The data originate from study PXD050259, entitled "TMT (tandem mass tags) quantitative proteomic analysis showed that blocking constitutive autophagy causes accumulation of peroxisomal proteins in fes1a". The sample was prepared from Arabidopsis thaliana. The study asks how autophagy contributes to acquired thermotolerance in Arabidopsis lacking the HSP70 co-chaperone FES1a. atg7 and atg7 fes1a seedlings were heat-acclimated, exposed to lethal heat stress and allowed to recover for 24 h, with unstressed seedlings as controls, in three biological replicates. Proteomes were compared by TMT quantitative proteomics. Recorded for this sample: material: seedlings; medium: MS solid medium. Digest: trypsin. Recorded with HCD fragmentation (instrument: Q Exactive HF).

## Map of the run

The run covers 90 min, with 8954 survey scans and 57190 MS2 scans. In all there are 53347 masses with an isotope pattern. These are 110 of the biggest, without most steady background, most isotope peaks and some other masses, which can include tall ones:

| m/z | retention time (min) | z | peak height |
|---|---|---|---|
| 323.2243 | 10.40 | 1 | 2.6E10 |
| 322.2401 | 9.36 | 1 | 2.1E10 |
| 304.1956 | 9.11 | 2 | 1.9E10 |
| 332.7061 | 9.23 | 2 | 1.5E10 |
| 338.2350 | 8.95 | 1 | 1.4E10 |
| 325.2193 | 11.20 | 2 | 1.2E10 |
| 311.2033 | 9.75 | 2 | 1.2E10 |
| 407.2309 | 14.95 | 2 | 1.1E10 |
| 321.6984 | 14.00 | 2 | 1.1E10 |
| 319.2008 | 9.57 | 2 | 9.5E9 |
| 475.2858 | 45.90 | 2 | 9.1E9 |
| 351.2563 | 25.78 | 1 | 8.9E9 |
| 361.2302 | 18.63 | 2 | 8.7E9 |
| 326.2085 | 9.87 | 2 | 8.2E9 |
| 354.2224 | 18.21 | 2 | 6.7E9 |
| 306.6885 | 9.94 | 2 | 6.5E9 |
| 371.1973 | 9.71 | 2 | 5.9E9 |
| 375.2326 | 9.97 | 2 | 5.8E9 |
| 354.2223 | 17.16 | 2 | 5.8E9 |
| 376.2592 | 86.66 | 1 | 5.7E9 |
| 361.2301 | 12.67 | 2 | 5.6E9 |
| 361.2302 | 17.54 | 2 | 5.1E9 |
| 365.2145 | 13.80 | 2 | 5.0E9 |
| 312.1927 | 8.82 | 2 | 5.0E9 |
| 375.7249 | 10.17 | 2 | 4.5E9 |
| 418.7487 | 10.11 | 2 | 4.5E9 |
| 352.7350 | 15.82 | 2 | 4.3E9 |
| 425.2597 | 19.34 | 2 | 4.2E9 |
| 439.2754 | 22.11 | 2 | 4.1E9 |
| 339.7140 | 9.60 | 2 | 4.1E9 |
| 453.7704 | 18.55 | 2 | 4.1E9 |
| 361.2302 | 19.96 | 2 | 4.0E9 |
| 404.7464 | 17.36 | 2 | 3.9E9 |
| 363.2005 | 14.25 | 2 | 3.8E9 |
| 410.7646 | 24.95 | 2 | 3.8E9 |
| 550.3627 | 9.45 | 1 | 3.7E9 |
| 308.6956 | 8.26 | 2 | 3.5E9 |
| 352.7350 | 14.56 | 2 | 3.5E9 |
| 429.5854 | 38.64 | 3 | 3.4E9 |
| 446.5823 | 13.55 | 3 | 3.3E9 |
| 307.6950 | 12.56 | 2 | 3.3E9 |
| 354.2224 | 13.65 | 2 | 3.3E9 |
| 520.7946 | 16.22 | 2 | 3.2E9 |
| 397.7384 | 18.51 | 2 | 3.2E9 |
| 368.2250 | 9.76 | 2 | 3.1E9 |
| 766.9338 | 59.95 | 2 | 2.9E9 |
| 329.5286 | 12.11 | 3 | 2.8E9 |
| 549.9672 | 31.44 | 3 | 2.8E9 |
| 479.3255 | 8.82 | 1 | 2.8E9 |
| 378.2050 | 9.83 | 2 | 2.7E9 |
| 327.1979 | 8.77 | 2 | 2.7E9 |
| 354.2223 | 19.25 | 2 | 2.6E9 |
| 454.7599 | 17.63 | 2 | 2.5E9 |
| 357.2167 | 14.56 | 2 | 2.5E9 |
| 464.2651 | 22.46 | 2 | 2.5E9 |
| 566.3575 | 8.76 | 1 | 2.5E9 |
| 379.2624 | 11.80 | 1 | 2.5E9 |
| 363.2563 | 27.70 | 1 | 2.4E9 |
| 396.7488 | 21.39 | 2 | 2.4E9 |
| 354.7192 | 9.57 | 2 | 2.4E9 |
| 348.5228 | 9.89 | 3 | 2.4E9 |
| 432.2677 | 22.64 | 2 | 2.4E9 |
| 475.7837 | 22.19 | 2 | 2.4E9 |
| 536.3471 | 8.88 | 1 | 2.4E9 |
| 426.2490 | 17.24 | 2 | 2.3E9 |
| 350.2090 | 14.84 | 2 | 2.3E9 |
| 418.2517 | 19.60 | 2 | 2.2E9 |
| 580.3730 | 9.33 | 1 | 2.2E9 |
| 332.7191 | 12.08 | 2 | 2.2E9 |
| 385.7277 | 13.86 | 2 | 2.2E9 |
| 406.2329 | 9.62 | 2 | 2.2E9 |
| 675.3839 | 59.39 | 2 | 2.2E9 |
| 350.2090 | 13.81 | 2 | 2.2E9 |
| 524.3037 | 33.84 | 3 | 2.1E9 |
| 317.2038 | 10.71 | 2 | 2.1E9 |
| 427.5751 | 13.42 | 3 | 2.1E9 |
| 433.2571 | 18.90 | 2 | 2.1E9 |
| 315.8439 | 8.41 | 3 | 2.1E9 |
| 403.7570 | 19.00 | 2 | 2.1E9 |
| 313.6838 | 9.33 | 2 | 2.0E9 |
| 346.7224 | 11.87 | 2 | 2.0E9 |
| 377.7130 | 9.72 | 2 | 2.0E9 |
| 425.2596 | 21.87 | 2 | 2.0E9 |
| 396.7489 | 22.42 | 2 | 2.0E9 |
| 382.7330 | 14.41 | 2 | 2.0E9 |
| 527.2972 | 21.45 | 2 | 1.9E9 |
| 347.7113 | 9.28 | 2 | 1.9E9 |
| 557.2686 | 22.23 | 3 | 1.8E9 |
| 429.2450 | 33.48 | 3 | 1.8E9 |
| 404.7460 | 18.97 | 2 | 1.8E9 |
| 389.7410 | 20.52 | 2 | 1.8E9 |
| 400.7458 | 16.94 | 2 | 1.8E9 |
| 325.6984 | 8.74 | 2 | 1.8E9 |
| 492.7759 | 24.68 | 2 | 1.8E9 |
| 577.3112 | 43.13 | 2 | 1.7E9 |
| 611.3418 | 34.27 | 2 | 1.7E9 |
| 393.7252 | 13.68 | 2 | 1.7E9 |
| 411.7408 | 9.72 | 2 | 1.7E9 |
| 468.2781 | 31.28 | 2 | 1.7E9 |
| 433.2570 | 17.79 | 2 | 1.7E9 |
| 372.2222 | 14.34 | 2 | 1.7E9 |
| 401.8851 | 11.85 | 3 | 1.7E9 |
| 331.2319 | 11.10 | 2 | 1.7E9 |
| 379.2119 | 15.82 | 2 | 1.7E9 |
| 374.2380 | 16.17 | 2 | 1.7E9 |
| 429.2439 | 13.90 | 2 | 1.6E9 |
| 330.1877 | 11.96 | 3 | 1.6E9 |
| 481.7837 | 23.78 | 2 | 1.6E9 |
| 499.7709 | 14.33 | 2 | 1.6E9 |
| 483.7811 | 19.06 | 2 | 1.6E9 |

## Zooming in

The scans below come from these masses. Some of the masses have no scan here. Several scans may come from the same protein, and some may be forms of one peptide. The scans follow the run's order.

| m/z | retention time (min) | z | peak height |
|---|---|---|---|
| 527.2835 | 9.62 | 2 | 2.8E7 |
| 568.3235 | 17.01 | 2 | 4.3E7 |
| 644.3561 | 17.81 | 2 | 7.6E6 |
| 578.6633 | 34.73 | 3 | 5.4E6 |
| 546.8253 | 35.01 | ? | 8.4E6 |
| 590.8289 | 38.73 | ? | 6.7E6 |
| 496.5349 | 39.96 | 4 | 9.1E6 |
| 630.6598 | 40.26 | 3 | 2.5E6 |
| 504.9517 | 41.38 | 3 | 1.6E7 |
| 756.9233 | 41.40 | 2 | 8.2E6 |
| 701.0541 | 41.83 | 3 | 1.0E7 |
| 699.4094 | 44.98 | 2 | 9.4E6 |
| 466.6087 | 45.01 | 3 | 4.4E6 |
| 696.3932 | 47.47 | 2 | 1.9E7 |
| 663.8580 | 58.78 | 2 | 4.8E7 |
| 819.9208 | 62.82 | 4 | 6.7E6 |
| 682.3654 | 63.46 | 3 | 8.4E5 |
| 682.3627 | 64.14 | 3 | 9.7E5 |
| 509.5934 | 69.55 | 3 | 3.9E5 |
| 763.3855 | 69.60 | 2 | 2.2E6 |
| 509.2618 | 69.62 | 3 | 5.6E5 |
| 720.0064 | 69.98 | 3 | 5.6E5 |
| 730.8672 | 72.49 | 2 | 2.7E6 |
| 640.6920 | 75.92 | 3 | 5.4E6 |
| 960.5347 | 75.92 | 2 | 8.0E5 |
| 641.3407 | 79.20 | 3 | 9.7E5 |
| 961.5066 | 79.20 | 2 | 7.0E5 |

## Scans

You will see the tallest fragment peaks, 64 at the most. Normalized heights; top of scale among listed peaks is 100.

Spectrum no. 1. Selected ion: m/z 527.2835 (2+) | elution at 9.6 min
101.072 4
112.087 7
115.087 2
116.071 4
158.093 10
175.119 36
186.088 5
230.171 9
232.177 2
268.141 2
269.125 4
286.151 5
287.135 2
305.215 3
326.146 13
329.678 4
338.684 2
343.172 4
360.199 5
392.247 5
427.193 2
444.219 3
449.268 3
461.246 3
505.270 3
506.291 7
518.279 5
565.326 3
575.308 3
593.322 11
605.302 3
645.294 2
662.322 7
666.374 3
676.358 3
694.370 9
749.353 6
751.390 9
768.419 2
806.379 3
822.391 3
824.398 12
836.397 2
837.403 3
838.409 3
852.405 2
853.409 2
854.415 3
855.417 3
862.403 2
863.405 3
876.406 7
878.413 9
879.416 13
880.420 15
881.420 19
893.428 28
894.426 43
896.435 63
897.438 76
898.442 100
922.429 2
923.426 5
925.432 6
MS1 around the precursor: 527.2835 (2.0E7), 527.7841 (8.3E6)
Proposed peptides:
#1 [+304.2071]-SGGSTGQR - high
What each peak is:
- 175.119: y1 +R
- 360.199: y3 +GQ
- 461.246: y4 +T
- 605.302: y6 +GS
- 662.322: y7 +G
- 392.247: b1 +[+304.2071]-S
- 449.268: b2 +G
- 506.291: b3 +G
- 593.322: b4 +S
- 694.370: b5 +T
- 751.390: b6 +G
- 158.093: y1-NH3
- 286.151: y2-NH3
- 343.172: y3-NH3
- 444.219: y4-NH3
- 645.294: y7-NH3
- 575.308: b4-H2O
- 676.358: b5-H2O
- 565.326: a4
- 666.374: a5
- 518.279: prec-H2O(2+)
- 269.125: internal-TGQ-H2O
- 287.135: internal-TGQ
- 101.072: imm Q
- 112.087: imm R-NH3
- 305.215: intact tag

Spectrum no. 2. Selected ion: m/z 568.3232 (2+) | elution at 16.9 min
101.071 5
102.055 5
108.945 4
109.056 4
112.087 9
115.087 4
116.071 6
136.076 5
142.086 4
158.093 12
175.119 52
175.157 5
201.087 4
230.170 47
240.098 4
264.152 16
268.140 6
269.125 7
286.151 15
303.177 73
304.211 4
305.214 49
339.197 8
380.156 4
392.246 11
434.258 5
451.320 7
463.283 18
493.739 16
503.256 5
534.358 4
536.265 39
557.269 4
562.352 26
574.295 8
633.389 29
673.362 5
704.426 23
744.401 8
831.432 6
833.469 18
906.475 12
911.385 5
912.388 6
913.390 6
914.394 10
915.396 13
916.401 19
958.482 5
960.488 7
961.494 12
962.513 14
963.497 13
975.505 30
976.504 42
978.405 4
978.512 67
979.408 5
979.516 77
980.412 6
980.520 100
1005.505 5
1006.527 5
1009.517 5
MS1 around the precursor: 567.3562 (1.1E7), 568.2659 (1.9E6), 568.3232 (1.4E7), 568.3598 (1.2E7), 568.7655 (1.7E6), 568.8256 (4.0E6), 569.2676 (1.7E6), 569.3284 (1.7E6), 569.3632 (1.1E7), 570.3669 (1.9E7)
Proposed peptides:
#1 [+304.2071]-SAVAAEQR - high
What each peak is:
- 175.119: y1 +R
- 303.177: y2 +Q
- 503.256: y4 +AE
- 574.295: y5 +A
- 673.362: y6 +V
- 744.401: y7 +A
- 392.246: b1 +[+304.2071]-S
- 463.283: b2 +A
- 562.352: b3 +V
- 633.389: b4 +A
- 704.426: b5 +A
- 833.469: b6 +E
- 158.093: y1-NH3
- 286.151: y2-NH3
- 557.269: y5-NH3
- 534.358: a3
- 101.071: imm Q
- 102.055: imm E
- 112.087: imm R-NH3
- 305.214: intact tag

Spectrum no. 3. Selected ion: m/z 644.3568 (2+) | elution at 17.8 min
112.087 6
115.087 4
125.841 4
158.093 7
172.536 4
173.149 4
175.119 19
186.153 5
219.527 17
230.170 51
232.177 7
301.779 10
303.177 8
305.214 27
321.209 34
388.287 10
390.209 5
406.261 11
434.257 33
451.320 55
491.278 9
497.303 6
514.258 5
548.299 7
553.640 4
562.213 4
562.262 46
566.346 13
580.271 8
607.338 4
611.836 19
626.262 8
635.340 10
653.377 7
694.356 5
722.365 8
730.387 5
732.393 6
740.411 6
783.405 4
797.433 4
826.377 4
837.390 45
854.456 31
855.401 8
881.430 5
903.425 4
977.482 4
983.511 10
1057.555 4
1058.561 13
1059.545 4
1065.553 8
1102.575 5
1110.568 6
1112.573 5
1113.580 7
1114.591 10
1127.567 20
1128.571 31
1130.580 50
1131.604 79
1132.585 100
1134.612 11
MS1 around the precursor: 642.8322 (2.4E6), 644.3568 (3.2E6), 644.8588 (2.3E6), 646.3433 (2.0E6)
Proposed peptides:
#1 [+304.2071]-EGGSSDK[+304.2071] - high
What each peak is:
- 451.320: y1 +K[+304.2071]
- 566.346: y2 +D
- 653.377: y3 +S
- 740.411: y4 +S
- 797.433: y5 +G
- 854.456: y6 +G
- 434.257: b1 +[+304.2071]-E
- 491.278: b2 +G
- 548.299: b3 +G
- 722.365: b5 +SS
- 837.390: b6 +D
- 406.261: a1
- 305.214: intact tag

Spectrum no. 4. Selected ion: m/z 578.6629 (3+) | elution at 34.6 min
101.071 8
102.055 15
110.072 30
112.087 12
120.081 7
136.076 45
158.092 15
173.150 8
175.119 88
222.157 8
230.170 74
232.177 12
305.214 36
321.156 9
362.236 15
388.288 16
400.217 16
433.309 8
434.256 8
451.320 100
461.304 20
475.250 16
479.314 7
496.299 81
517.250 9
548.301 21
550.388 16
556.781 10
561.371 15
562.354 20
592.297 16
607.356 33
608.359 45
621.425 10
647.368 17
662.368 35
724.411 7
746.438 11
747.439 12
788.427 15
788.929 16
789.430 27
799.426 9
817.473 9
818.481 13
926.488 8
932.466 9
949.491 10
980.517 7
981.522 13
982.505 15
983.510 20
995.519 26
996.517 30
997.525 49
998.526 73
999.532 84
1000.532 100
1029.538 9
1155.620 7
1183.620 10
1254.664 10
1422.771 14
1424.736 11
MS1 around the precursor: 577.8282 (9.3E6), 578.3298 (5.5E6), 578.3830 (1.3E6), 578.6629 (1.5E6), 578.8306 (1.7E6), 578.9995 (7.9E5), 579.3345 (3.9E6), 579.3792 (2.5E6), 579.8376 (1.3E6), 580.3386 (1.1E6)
Proposed peptides:
#1 [+304.2071]-REETEYAVK[+304.2071] via the M+1 peak - fairly high
What each peak is:
- 451.320: y1 +K[+304.2071]
- 550.388: y2 +V
- 621.425: y3 +A
- 949.491: b5
- 475.250: b5(2+)
- 556.781: b6(2+) +Y
- 592.297: b7(2+) +A
- 433.309: y1-H2O
- 1254.664: y8-H2O
- 932.466: b5-NH3
- 102.055: imm E
- 112.087: imm R-NH3
- 136.076: imm Y
- 305.214: intact tag

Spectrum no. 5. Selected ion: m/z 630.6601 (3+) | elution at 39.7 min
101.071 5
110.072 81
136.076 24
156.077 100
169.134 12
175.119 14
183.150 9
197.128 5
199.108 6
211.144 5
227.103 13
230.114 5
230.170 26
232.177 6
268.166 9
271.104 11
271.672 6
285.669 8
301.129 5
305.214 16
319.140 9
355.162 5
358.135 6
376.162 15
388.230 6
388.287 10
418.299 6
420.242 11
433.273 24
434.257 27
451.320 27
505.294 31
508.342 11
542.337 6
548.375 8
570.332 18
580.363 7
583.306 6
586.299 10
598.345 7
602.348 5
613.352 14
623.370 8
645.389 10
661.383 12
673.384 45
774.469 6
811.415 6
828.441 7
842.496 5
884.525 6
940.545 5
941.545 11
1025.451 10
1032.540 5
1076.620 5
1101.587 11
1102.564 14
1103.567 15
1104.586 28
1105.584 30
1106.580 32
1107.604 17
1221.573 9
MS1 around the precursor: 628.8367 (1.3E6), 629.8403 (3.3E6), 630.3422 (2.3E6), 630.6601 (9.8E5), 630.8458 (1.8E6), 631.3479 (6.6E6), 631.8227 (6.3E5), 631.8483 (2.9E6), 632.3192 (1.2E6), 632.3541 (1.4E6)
Proposed peptides:
#1 [+304.2071]-QHVPVEEYTDNVR - high
What each peak is:
- 175.119: y1 +R
- 388.230: y3 +NV
- 1025.451: y8
- 1221.573: y10 +PV
- 433.273: b1 +[+304.2071]-Q
- 570.332: b2 +H
- 285.669: b2(2+)
- 586.299: y5-H2O
- 1106.580: b7-NH3
- 542.337: a2
- 101.071: imm Q
- 110.072: imm H
- 136.076: imm Y
- 305.214: intact tag
Looks chimeric with: [+304.2071]-EAPAPIGYH, charge 2, m/z 629.84; its peaks: y1 156.077, y2 319.140, y3 376.162, b2 505.294, b3 602.348, b4 673.384, b7 940.545

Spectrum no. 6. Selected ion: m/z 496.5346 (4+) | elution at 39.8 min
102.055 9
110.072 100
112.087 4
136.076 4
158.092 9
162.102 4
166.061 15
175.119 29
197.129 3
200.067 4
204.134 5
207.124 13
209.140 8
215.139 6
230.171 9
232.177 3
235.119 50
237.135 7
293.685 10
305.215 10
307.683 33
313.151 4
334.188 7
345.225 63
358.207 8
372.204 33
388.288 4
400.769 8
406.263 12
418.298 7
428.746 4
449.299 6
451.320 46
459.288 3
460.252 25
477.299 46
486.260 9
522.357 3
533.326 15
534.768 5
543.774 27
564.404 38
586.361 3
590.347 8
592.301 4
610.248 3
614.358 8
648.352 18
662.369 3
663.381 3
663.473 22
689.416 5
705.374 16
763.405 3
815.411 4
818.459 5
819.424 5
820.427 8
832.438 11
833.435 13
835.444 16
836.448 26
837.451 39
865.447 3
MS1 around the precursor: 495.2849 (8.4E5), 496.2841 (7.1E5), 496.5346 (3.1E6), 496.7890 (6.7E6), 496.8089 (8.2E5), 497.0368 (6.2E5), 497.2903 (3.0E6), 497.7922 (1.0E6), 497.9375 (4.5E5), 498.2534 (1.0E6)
Proposed peptides:
#1 [+304.2071]-TAHEIDDPHVIK[+304.2071] - high
What each peak is:
- 451.320: y1 +K[+304.2071]
- 564.404: y2 +I
- 663.473: y3 +V
- 400.769: y4(2+) +H
- 449.299: y5(2+) +P
- 406.263: b1 +[+304.2071]-T
- 477.299: b2 +A
- 614.358: b3 +H
- 307.683: b3(2+)
- 372.204: b4(2+) +E
- 428.746: b5(2+) +I
- 486.260: b6(2+) +D
- 543.774: b7(2+) +D
- 592.301: b8(2+) +P
- 459.288: b2-H2O
- 534.768: b7-H2O(2+)
- 586.361: a3
- 207.124: internal-PH-CO
- 209.140: internal-HV-CO
- 235.119: internal-PH
- 237.135: internal-HV
- 334.188: internal-PHV
- 102.055: imm E
- 110.072: imm H
- 305.215: intact tag

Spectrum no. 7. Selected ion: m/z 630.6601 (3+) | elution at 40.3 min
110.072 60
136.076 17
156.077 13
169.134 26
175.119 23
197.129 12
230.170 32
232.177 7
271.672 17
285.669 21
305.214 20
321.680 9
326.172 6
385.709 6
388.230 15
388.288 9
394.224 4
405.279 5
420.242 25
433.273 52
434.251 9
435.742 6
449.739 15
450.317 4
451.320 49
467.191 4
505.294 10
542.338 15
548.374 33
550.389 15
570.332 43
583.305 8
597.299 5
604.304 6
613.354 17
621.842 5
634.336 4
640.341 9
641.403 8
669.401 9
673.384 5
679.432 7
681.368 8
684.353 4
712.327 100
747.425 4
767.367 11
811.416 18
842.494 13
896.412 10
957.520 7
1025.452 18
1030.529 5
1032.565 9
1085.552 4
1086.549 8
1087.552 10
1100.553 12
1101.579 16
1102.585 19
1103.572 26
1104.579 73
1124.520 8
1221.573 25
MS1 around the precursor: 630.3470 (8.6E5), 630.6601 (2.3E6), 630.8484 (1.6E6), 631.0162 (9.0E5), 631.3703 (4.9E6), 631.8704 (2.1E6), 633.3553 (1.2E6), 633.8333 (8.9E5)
Same precursor as scan 5. Shared peaks include scan 5's b1, b2, b2(2+), y1, y3, y8 and y10.
Proposed peptides:
#1 [+304.2071]-QHVPVEEYTDNVR - high
What each peak is:
- 175.119: y1 +R
- 388.230: y3 +NV
- 604.304: y5 +TD
- 767.367: y6 +Y
- 896.412: y7 +E
- 1025.452: y8 +E
- 1124.520: y9 +V
- 1221.573: y10 +P
- 433.273: b1 +[+304.2071]-Q
- 570.332: b2 +H
- 285.669: b2(2+)
- 669.401: b3 +V
- 405.279: a1
- 542.338: a2
- 641.403: a3
- 326.172: internal-PVE
- 110.072: imm H
- 136.076: imm Y
- 305.214: intact tag

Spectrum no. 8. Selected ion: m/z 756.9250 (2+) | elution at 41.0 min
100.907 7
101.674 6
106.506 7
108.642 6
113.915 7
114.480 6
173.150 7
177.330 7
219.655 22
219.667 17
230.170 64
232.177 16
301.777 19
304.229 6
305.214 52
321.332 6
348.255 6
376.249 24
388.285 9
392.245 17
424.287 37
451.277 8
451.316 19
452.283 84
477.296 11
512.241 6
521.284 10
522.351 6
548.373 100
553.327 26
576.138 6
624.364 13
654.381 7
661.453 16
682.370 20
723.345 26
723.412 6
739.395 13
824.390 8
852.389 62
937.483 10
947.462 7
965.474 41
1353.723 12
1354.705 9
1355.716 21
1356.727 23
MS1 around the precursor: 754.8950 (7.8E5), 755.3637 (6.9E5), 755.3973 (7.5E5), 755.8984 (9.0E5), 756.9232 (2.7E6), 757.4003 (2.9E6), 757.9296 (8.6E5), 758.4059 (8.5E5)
Proposed peptides:
#1 [+304.2071]-SESDELPK[+304.2071] - high
What each peak is:
- 451.316: y1 +K[+304.2071]
- 548.373: y2 +P
- 661.453: y3 +L
- 392.245: b1 +[+304.2071]-S
- 521.284: b2 +E
- 723.345: b4 +SD
- 852.389: b5 +E
- 965.474: b6 +L
- 947.462: b6-H2O
- 824.390: a5
- 305.214: intact tag

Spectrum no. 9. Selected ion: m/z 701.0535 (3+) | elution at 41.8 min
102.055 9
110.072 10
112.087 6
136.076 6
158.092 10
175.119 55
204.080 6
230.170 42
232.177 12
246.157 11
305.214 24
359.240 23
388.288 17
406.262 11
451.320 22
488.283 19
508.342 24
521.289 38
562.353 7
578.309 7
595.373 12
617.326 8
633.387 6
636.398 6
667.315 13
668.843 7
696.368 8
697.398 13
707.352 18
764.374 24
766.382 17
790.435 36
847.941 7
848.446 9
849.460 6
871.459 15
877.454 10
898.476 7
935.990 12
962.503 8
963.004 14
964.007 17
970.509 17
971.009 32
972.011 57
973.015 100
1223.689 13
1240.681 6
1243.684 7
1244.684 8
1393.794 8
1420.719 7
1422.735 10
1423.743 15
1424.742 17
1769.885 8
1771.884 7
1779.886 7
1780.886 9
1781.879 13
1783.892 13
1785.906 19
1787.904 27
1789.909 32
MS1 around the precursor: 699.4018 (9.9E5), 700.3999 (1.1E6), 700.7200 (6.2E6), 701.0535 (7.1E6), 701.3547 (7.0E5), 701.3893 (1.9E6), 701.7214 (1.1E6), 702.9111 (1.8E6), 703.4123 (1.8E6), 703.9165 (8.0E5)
Proposed peptides:
#1 [+304.2071]-TDGEGLSSK[+304.2071]EEIAR via the M+1 peak - high
What each peak is:
- 175.119: y1 +R
- 246.157: y2 +A
- 359.240: y3 +I
- 488.283: y4 +E
- 617.326: y5 +E
- 1223.689: y8 +SSK[+304.2071]
- 1393.794: y10 +GL
- 697.398: y10(2+)
- 790.435: y12(2+) +GE
- 847.941: y13(2+) +D
- 406.262: b1 +[+304.2071]-T
- 521.289: b2 +D
- 578.309: b3 +G
- 707.352: b4 +E
- 764.374: b5 +G
- 877.454: b6 +L
- 871.459: b11(2+)
- 158.092: y1-NH3
- 849.460: a6
- 102.055: imm E
- 112.087: imm R-NH3
- 305.214: intact tag
- 848.446: y13(2+) 13C

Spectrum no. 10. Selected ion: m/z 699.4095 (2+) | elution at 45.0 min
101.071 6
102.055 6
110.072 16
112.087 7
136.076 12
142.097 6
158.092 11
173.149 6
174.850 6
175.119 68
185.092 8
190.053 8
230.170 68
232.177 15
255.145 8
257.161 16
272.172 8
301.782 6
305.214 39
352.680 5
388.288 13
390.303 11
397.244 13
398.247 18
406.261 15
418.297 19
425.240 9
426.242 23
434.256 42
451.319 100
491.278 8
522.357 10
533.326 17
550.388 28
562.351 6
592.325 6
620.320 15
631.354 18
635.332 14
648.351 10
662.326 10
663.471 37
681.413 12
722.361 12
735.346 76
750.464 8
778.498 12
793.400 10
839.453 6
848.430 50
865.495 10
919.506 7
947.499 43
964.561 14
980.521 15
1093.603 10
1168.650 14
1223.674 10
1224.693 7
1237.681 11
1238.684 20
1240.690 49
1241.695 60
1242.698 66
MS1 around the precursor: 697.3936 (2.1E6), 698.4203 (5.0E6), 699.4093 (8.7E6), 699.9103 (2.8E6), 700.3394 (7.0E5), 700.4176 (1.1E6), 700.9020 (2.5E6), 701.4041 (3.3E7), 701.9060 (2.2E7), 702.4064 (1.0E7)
Proposed peptides:
#1 [+304.2071]-EGEDLVK[+304.2071] - high
What each peak is:
- 451.319: y1 +K[+304.2071]
- 550.388: y2 +V
- 663.471: y3 +L
- 778.498: y4 +D
- 964.561: y6 +GE
- 434.256: b1 +[+304.2071]-E
- 491.278: b2 +G
- 620.320: b3 +E
- 735.346: b4 +D
- 848.430: b5 +L
- 947.499: b6 +V
- 406.261: a1
- 592.325: a3
- 919.506: a6
- 102.055: imm E
- 305.214: intact tag

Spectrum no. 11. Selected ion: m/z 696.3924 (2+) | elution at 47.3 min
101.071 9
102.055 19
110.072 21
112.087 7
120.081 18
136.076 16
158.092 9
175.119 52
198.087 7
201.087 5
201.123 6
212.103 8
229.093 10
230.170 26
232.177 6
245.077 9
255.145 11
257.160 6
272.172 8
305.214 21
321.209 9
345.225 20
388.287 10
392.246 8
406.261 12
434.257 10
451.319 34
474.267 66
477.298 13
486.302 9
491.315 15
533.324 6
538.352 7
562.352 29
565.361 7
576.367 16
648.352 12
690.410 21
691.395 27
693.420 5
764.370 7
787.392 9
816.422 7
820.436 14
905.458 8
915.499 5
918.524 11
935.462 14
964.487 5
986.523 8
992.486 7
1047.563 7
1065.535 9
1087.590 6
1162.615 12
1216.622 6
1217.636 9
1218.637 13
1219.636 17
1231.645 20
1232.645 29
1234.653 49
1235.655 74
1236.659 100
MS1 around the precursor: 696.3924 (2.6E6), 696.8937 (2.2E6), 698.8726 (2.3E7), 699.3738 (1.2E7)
Proposed peptides:
#1 [+304.2071]-TAVNIDEAVR - high
What each peak is:
- 175.119: y1 +R
- 345.225: y3 +AV
- 474.267: y4 +E
- 816.422: y7 +NID
- 986.523: y9 +AV
- 406.261: b1 +[+304.2071]-T
- 477.298: b2 +A
- 576.367: b3 +V
- 690.410: b4 +N
- 918.524: b6 +ID
- 1047.563: b7 +E
- 158.092: y1-NH3
- 257.160: y2-NH3
- 102.055: imm E
- 112.087: imm R-NH3
- 305.214: intact tag

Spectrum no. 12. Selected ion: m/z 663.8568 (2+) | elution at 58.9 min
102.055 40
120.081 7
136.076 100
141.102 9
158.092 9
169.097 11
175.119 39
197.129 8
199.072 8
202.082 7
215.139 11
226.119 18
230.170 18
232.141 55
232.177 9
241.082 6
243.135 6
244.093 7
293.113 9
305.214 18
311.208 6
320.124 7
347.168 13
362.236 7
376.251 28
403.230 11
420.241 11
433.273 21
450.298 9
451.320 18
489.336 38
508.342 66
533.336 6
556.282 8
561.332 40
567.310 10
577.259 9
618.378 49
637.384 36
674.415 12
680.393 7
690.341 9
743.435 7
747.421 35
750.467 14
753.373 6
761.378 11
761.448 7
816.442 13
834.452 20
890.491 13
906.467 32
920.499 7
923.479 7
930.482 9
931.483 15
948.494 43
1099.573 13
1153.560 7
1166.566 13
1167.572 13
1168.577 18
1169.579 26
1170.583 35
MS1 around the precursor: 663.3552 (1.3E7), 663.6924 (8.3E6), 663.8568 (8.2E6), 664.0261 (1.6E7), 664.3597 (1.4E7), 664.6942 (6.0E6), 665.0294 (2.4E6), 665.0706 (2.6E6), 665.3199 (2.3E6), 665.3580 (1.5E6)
Proposed peptides: no reliable match

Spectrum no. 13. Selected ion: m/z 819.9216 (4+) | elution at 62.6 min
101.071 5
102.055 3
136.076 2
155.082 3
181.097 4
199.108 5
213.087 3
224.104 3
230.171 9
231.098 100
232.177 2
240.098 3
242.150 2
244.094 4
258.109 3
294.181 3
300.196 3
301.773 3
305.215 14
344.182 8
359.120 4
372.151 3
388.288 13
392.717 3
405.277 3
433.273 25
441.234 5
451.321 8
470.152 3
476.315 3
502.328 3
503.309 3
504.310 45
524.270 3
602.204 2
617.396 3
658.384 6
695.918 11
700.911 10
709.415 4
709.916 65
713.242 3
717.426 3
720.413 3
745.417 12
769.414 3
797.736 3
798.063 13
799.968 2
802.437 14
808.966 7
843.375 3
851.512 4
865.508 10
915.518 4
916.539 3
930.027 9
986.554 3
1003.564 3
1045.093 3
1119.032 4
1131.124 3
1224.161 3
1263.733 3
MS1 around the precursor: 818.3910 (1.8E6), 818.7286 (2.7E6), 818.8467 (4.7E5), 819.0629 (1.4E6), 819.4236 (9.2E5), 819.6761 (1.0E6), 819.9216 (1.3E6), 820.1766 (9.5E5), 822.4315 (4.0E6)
Proposed peptides:
#1 [+304.2071]-QAPGSGPSK[+304.2071]PTIETEGDADNEQILPD via the M+2 peak - fairly high
What each peak is:
- 231.098: y2 +PD
- 344.182: y3 +L
- 433.273: b1 +[+304.2071]-Q
- 504.310: b2 +A
- 658.384: b4 +PG
- 745.417: b5 +S
- 802.437: b6 +G
- 709.916: b9(2+) +PSK[+304.2071]
- 808.966: b11(2+) +PT
- 865.508: b12(2+) +I
- 930.027: b13(2+) +E
- 213.087: y2-H2O
- 700.911: b9-H2O(2+)
- 799.968: b11-H2O(2+)
- 405.277: a1
- 476.315: a2
- 717.426: a5
- 155.082: internal-PG
- 181.097: internal-PT-H2O
- 199.108: internal-PT
- 240.098: internal-EQ-H2O
- 242.150: internal-QI
- 244.094: internal-NE
- 258.109: internal-EQ
- 359.120: internal-DNE
- 372.151: internal-NEQ
- 441.234: internal-PTIE
- 617.396: internal-PSK[+304.2071]
- 101.071: imm Q
- 102.055: imm E
- 305.215: intact tag

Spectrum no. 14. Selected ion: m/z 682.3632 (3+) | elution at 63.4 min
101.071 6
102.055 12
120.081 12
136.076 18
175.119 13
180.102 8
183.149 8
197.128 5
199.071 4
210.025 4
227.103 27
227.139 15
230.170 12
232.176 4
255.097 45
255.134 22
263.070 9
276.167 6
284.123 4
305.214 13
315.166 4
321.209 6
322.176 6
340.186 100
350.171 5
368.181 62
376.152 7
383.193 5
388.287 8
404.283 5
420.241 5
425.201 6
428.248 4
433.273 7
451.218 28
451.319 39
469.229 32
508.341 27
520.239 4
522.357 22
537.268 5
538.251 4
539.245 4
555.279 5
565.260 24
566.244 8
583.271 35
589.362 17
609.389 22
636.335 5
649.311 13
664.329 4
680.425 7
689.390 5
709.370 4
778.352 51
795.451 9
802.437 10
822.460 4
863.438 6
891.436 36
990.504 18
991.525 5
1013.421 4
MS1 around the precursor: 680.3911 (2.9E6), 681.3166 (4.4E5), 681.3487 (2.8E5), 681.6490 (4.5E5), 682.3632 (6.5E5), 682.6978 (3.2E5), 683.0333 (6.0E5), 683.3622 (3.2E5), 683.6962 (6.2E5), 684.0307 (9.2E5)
Proposed peptides:
#1 [+304.2071]-DNDEIVLM[+15.9949]DATGK[+304.2071] - high
What each peak is:
- 451.319: y1 +K[+304.2071]
- 508.341: y2 +G
- 609.389: y3 +T
- 680.425: y4 +A
- 795.451: y5 +D
- 420.241: b1 +[+304.2071]-D
- 649.311: b3 +ND
- 778.352: b4 +E
- 891.436: b5 +I
- 990.504: b6 +V
- 863.438: a5
- 376.152: internal-LM[+15.9949]D
- 102.055: imm E
- 305.214: intact tag

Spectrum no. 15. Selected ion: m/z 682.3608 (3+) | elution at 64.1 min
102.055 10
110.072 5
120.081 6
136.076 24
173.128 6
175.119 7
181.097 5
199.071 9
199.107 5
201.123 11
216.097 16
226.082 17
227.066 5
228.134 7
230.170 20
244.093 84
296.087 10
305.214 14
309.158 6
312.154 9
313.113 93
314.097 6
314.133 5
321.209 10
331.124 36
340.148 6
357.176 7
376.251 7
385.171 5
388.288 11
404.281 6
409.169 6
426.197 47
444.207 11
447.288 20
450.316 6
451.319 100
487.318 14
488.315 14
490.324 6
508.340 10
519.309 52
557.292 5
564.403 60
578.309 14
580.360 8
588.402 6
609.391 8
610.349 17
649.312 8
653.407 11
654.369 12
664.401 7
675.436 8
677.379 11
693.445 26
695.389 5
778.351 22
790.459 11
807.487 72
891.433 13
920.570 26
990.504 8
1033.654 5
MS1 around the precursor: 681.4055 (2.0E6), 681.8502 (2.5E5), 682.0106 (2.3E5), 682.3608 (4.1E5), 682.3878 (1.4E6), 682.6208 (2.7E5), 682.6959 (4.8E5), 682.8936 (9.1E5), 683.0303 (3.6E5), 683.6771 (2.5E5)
Same precursor as scan 14. The peaks in common include scan 14's b3, b4, b5, b6, y1, y2 and y3.
Proposed peptides:
#1 [+304.2071]-DNDEIVLM[+15.9949]DATGK[+304.2071] - high
What each peak is:
- 451.319: y1 +K[+304.2071]
- 508.340: y2 +G
- 609.391: y3 +T
- 649.312: b3 +[+304.2071]-DND
- 778.351: b4 +E
- 891.433: b5 +I
- 990.504: b6 +V
- 102.055: imm E
- 305.214: intact tag

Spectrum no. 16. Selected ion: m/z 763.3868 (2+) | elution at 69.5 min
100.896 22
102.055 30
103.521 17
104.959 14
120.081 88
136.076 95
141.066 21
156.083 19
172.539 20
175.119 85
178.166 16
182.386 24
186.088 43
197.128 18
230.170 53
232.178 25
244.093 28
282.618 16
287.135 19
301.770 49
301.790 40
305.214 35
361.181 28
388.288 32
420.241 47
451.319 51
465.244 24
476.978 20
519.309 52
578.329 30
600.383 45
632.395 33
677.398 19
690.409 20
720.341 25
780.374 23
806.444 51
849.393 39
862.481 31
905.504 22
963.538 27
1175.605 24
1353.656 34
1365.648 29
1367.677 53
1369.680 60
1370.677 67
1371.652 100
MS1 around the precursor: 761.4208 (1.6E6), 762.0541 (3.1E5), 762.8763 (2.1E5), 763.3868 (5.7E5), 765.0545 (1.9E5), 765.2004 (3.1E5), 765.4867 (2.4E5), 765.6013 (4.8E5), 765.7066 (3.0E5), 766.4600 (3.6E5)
Proposed peptides:
#1 [+304.2071]-C[+57.0215]IVEVMEGER - high
What each peak is:
- 175.119: y1 +R
- 361.181: y3 +GE
- 720.341: y6 +VME
- 849.393: y7 +E
- 465.244: b1 +[+304.2071]-C[+57.0215]
- 578.329: b2 +I
- 677.398: b3 +V
- 806.444: b4 +E
- 905.504: b5 +V
- 287.135: y2-NH3
- 102.055: imm E
- 305.214: intact tag

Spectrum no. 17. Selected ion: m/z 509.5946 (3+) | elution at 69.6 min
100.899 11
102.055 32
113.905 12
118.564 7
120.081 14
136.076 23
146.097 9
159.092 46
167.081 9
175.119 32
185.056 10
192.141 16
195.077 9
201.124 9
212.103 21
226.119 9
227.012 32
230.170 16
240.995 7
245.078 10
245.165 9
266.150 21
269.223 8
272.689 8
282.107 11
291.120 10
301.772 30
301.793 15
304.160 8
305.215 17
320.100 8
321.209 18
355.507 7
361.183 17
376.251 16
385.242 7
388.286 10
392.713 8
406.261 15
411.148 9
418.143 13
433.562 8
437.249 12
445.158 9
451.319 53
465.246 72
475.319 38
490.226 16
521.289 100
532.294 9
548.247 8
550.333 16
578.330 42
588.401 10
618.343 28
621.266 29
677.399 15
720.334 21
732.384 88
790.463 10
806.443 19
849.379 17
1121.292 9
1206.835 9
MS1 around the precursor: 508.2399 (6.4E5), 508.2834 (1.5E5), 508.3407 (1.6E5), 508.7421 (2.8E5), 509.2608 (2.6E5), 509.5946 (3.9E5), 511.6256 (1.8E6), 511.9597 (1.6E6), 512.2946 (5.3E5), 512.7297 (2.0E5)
Proposed peptides:
#1 [+304.2071]-C[+57.0215]IVEVMEGER via the M+1 peak - high
What each peak is:
- 175.119: y1 +R
- 304.160: y2 +E
- 361.183: y3 +G
- 490.226: y4 +E
- 621.266: y5 +M
- 720.334: y6 +V
- 849.379: y7 +E
- 465.246: b1 +[+304.2071]-C[+57.0215]
- 578.330: b2 +I
- 677.399: b3 +V
- 806.443: b4 +E
- 437.249: a1
- 550.333: a2
- 102.055: imm E
- 305.215: intact tag

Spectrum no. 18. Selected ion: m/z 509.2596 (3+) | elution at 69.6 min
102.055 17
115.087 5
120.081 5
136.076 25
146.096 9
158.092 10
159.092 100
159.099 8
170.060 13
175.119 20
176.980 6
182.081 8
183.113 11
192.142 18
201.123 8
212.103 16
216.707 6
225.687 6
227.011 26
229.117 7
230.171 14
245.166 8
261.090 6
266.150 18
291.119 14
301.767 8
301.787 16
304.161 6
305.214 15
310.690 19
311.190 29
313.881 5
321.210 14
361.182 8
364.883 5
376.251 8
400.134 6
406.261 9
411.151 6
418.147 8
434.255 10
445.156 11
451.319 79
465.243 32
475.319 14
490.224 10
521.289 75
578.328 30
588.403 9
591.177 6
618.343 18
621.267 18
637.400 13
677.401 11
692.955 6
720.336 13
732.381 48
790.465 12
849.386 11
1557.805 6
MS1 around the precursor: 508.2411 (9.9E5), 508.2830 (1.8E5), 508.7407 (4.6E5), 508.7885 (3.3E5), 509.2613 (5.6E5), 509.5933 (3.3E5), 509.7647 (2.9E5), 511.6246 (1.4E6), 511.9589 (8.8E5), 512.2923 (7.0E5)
Same neutral mass as scan 16, at another charge and at about the same time. Recurring here: that scan's b1, b2, b3, y1, y3, y6 and y7.
Proposed peptides:
#1 [+304.2071]-C[+57.0215]IVEVMEGER - high
What each peak is:
- 175.119: y1 +R
- 304.161: y2 +E
- 361.182: y3 +G
- 490.224: y4 +E
- 621.267: y5 +M
- 720.336: y6 +V
- 849.386: y7 +E
- 465.243: b1 +[+304.2071]-C[+57.0215]
- 578.328: b2 +I
- 677.401: b3 +V
- 158.092: y1-NH3
- 102.055: imm E
- 305.214: intact tag

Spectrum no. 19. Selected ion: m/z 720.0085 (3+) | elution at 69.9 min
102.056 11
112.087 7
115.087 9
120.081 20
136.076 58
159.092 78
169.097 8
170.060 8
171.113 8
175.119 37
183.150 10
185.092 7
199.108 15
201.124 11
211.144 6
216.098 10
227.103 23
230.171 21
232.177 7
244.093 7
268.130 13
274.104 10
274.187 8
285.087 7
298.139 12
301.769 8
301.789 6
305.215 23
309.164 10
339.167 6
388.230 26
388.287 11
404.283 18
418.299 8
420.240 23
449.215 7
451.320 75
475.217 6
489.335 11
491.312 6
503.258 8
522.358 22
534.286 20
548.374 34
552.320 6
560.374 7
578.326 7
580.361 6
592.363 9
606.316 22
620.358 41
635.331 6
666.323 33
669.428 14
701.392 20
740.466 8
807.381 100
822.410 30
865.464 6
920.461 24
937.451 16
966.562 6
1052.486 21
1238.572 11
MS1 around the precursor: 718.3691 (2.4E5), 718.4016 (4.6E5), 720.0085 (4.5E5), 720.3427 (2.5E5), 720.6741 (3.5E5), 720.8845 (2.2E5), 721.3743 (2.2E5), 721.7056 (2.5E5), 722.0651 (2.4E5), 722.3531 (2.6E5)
Proposed peptides:
#1 [+304.2071]-GGDTGDIWDDGVYDNVR - high
What each peak is:
- 175.119: y1 +R
- 274.187: y2 +V
- 388.230: y3 +N
- 503.258: y4 +D
- 666.323: y5 +Y
- 822.410: y7 +GV
- 937.451: y8 +D
- 534.286: b3 +[+304.2071]-GGD
- 635.331: b4 +T
- 807.381: b6 +GD
- 920.461: b7 +I
- 274.104: internal-GDT
- 112.087: imm R-NH3
- 136.076: imm Y
- 159.092: imm W
- 305.215: intact tag

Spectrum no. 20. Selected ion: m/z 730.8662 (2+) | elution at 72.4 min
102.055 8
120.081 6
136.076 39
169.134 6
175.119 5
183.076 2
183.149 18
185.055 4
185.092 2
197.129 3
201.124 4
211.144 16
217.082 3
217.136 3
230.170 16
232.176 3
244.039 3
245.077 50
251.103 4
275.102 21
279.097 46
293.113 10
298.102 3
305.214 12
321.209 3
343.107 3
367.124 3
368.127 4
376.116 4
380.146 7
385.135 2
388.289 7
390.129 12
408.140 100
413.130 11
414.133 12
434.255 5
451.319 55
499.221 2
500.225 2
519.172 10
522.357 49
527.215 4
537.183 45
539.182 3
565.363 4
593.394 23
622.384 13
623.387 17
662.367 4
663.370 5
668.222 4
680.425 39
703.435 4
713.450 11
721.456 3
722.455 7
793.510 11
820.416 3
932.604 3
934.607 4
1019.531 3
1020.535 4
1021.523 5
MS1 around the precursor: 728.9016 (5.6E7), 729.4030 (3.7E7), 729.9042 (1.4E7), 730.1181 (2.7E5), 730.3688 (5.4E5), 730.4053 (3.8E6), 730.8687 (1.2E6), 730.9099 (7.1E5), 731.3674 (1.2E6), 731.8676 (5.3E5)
Proposed peptides:
#1 [+42.0106]-SYDEMLSAAK[+304.2071] - high
What each peak is:
- 451.319: y1 +K[+304.2071]
- 522.357: y2 +A
- 593.394: y3 +A
- 680.425: y4 +S
- 793.510: y5 +L
- 293.113: b2 +[+42.0106]-SY
- 408.140: b3 +D
- 537.183: b4 +E
- 668.222: b5 +M
- 275.102: b2-H2O
- 390.129: b3-H2O
- 519.172: b4-H2O
- 102.055: a1
- 380.146: a3
- 201.124: internal-LS
- 217.082: internal-DE-CO
- 245.077: internal-DE
- 251.103: internal-YD-CO
- 279.097: internal-YD
- 376.116: internal-DEM
- 539.182: internal-YDEM
- 136.076: imm Y
- 305.214: intact tag

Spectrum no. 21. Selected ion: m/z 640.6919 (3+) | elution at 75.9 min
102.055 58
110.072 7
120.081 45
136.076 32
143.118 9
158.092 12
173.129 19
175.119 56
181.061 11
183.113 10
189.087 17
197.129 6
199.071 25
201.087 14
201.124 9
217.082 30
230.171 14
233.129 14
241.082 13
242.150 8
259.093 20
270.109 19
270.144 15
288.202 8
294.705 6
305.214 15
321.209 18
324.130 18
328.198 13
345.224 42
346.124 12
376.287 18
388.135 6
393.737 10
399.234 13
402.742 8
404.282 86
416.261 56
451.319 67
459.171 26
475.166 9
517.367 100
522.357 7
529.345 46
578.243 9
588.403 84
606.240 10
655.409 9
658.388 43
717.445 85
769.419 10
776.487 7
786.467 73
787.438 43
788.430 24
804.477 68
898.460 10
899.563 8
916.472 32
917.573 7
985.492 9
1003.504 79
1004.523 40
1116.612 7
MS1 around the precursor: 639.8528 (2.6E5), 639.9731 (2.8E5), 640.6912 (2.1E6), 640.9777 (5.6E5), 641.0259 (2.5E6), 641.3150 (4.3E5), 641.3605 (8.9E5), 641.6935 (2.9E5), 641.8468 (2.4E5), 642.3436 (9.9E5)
Proposed peptides:
#1 [+304.2071]-VIAESLSEEEIAGLR - high
What each peak is:
- 175.119: y1 +R
- 288.202: y2 +L
- 345.224: y3 +G
- 416.261: y4 +A
- 529.345: y5 +I
- 658.388: y6 +E
- 916.472: y8 +EE
- 1003.504: y9 +S
- 404.282: b1 +[+304.2071]-V
- 517.367: b2 +I
- 588.403: b3 +A
- 717.445: b4 +E
- 804.477: b5 +S
- 158.092: y1-NH3
- 328.198: y3-NH3
- 399.234: y4-NH3
- 769.419: y7-H2O
- 898.460: y8-H2O
- 985.492: y9-H2O
- 786.467: b5-H2O
- 376.287: a1
- 776.487: a5
- 173.129: internal-SL-CO
- 183.113: internal-SL-H2O
- 189.087: internal-ES-CO
- 199.071: internal-ES-H2O
- 201.087: internal-AE
- 201.124: internal-SL
- 217.082: internal-ES
- 241.082: internal-EE-H2O
- 242.150: internal-IAG
- 259.093: internal-EE
- 346.124: internal-SEE
- 388.135: internal-EEE
- 475.166: internal-SEEE
- 102.055: imm E
- 305.214: intact tag

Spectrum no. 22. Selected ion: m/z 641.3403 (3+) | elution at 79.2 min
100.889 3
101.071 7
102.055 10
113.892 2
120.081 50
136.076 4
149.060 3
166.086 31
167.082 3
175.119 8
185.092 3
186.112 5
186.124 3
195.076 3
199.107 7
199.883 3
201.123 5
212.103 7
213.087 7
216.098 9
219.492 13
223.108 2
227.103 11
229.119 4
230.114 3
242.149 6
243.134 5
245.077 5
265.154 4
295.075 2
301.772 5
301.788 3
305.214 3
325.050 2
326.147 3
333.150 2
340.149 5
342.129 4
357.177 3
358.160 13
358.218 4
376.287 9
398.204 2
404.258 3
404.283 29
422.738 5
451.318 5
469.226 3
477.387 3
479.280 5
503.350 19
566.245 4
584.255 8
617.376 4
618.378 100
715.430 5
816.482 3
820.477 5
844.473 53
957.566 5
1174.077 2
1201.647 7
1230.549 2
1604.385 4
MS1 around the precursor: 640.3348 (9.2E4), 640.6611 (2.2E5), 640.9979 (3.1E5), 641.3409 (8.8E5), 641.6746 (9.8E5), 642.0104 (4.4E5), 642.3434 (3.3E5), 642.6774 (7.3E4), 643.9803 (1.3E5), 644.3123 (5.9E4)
Proposed peptides:
#1 [+304.2071]-VVDPELEDLQTNVF - high
What each peak is:
- 166.086: y1 +F
- 265.154: y2 +V
- 404.283: b1 +[+304.2071]-V
- 503.350: b2 +V
- 618.378: b3 +D
- 715.430: b4 +P
- 844.473: b5 +E
- 957.566: b6 +L
- 376.287: a1
- 816.482: a5
- 185.092: internal-DP-CO
- 199.107: internal-PE-CO
- 201.123: internal-DL-CO
- 212.103: internal-QT-H2O
- 213.087: internal-DP
- 216.098: internal-TN
- 227.103: internal-PE
- 229.119: internal-DL
- 230.114: internal-QT
- 242.149: internal-LQ
- 243.134: internal-EL
- 245.077: internal-ED
- 340.149: internal-LED-H2O
- 342.129: internal-DPE
- 357.177: internal-DLQ
- 358.160: internal-LED
- 469.226: internal-PELE
- 584.255: internal-PELED
- 101.071: imm Q
- 102.055: imm E
- 120.081: imm F
- 305.214: intact tag

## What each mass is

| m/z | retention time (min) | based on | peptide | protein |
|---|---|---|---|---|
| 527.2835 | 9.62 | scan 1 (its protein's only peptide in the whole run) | [+304.2071]-SGGSTGQR | RPL3B (rests on one peptide) |
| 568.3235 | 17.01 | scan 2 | [+304.2071]-SAVAAEQR | PHOT1 |
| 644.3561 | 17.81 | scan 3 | [+304.2071]-EGGSSDK[+304.2071] | UGT74C1 (or a close relative) |
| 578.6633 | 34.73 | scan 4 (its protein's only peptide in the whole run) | [+304.2071]-REETEYAVK[+304.2071] via the M+1 peak | At1g31850 (rests on one peptide) |
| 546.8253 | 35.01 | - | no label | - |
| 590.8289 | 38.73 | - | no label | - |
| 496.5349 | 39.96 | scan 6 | [+304.2071]-TAHEIDDPHVIK[+304.2071] | MLP423 |
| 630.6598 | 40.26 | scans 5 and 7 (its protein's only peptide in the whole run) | [+304.2071]-QHVPVEEYTDNVR | At5g62930 (rests on one peptide) |
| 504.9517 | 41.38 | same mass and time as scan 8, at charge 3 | [+304.2071]-SESDELPK[+304.2071] | PHOT1 |
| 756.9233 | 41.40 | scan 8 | [+304.2071]-SESDELPK[+304.2071] | PHOT1 |
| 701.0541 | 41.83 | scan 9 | [+304.2071]-TDGEGLSSK[+304.2071]EEIAR via the M+1 peak | UGT74C1 |
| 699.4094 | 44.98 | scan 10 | [+304.2071]-EGEDLVK[+304.2071] | PHOT1 |
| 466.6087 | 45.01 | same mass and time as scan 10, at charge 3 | [+304.2071]-EGEDLVK[+304.2071] | PHOT1 |
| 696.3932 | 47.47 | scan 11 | [+304.2071]-TAVNIDEAVR | PHOT1 |
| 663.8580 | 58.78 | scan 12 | no label | - |
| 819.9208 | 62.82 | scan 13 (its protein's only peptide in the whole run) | [+304.2071]-QAPGSGPSK[+304.2071]PTIETEGDADNEQILPD via the M+2 peak | CCT3 (rests on one peptide) |
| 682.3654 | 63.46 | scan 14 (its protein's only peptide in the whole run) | [+304.2071]-DNDEIVLM[+15.9949]DATGK[+304.2071] | At3g15810 (rests on one peptide) |
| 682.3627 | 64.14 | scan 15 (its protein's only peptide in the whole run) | [+304.2071]-DNDEIVLM[+15.9949]DATGK[+304.2071] | At3g15810 (rests on one peptide) |
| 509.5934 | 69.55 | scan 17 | [+304.2071]-C[+57.0215]IVEVMEGER via the M+1 peak | UGT74C1 |
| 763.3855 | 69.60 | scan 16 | [+304.2071]-C[+57.0215]IVEVMEGER | UGT74C1 |
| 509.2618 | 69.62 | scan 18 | [+304.2071]-C[+57.0215]IVEVMEGER | UGT74C1 |
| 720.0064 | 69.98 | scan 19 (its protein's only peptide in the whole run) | [+304.2071]-GGDTGDIWDDGVYDNVR | NSP4 (rests on one peptide) |
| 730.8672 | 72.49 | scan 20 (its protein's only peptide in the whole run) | [+42.0106]-SYDEMLSAAK[+304.2071] | SAL3 (rests on one peptide) |
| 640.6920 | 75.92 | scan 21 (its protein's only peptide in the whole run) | [+304.2071]-VIAESLSEEEIAGLR | CPK5 (or a close relative) (rests on one peptide) |
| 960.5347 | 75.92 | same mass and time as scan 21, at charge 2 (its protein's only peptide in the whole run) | [+304.2071]-VIAESLSEEEIAGLR | CPK5 (or a close relative) (rests on one peptide) |
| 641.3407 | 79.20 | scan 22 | [+304.2071]-VVDPELEDLQTNVF | PHOT1 |
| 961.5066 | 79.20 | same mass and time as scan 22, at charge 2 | [+304.2071]-VVDPELEDLQTNVF | PHOT1 |

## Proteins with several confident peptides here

- Scans 2, 8, 10, 11 and 22: 5 peptides of Phototropin-1 (PHOT1, O48963). These scans cover residues 109-116, 362-369, 596-602, 604-613 and 983-996 of its 996 residues.
- Scans 3, 9, 16, 17 and 18: 3 peptides of UDP-glycosyltransferase 74C1 (UGT74C1, Q9SKC1). These scans cover residues 397-420 and 441-447 of its 457 residues. 1 of the peptides could also come from a close relative.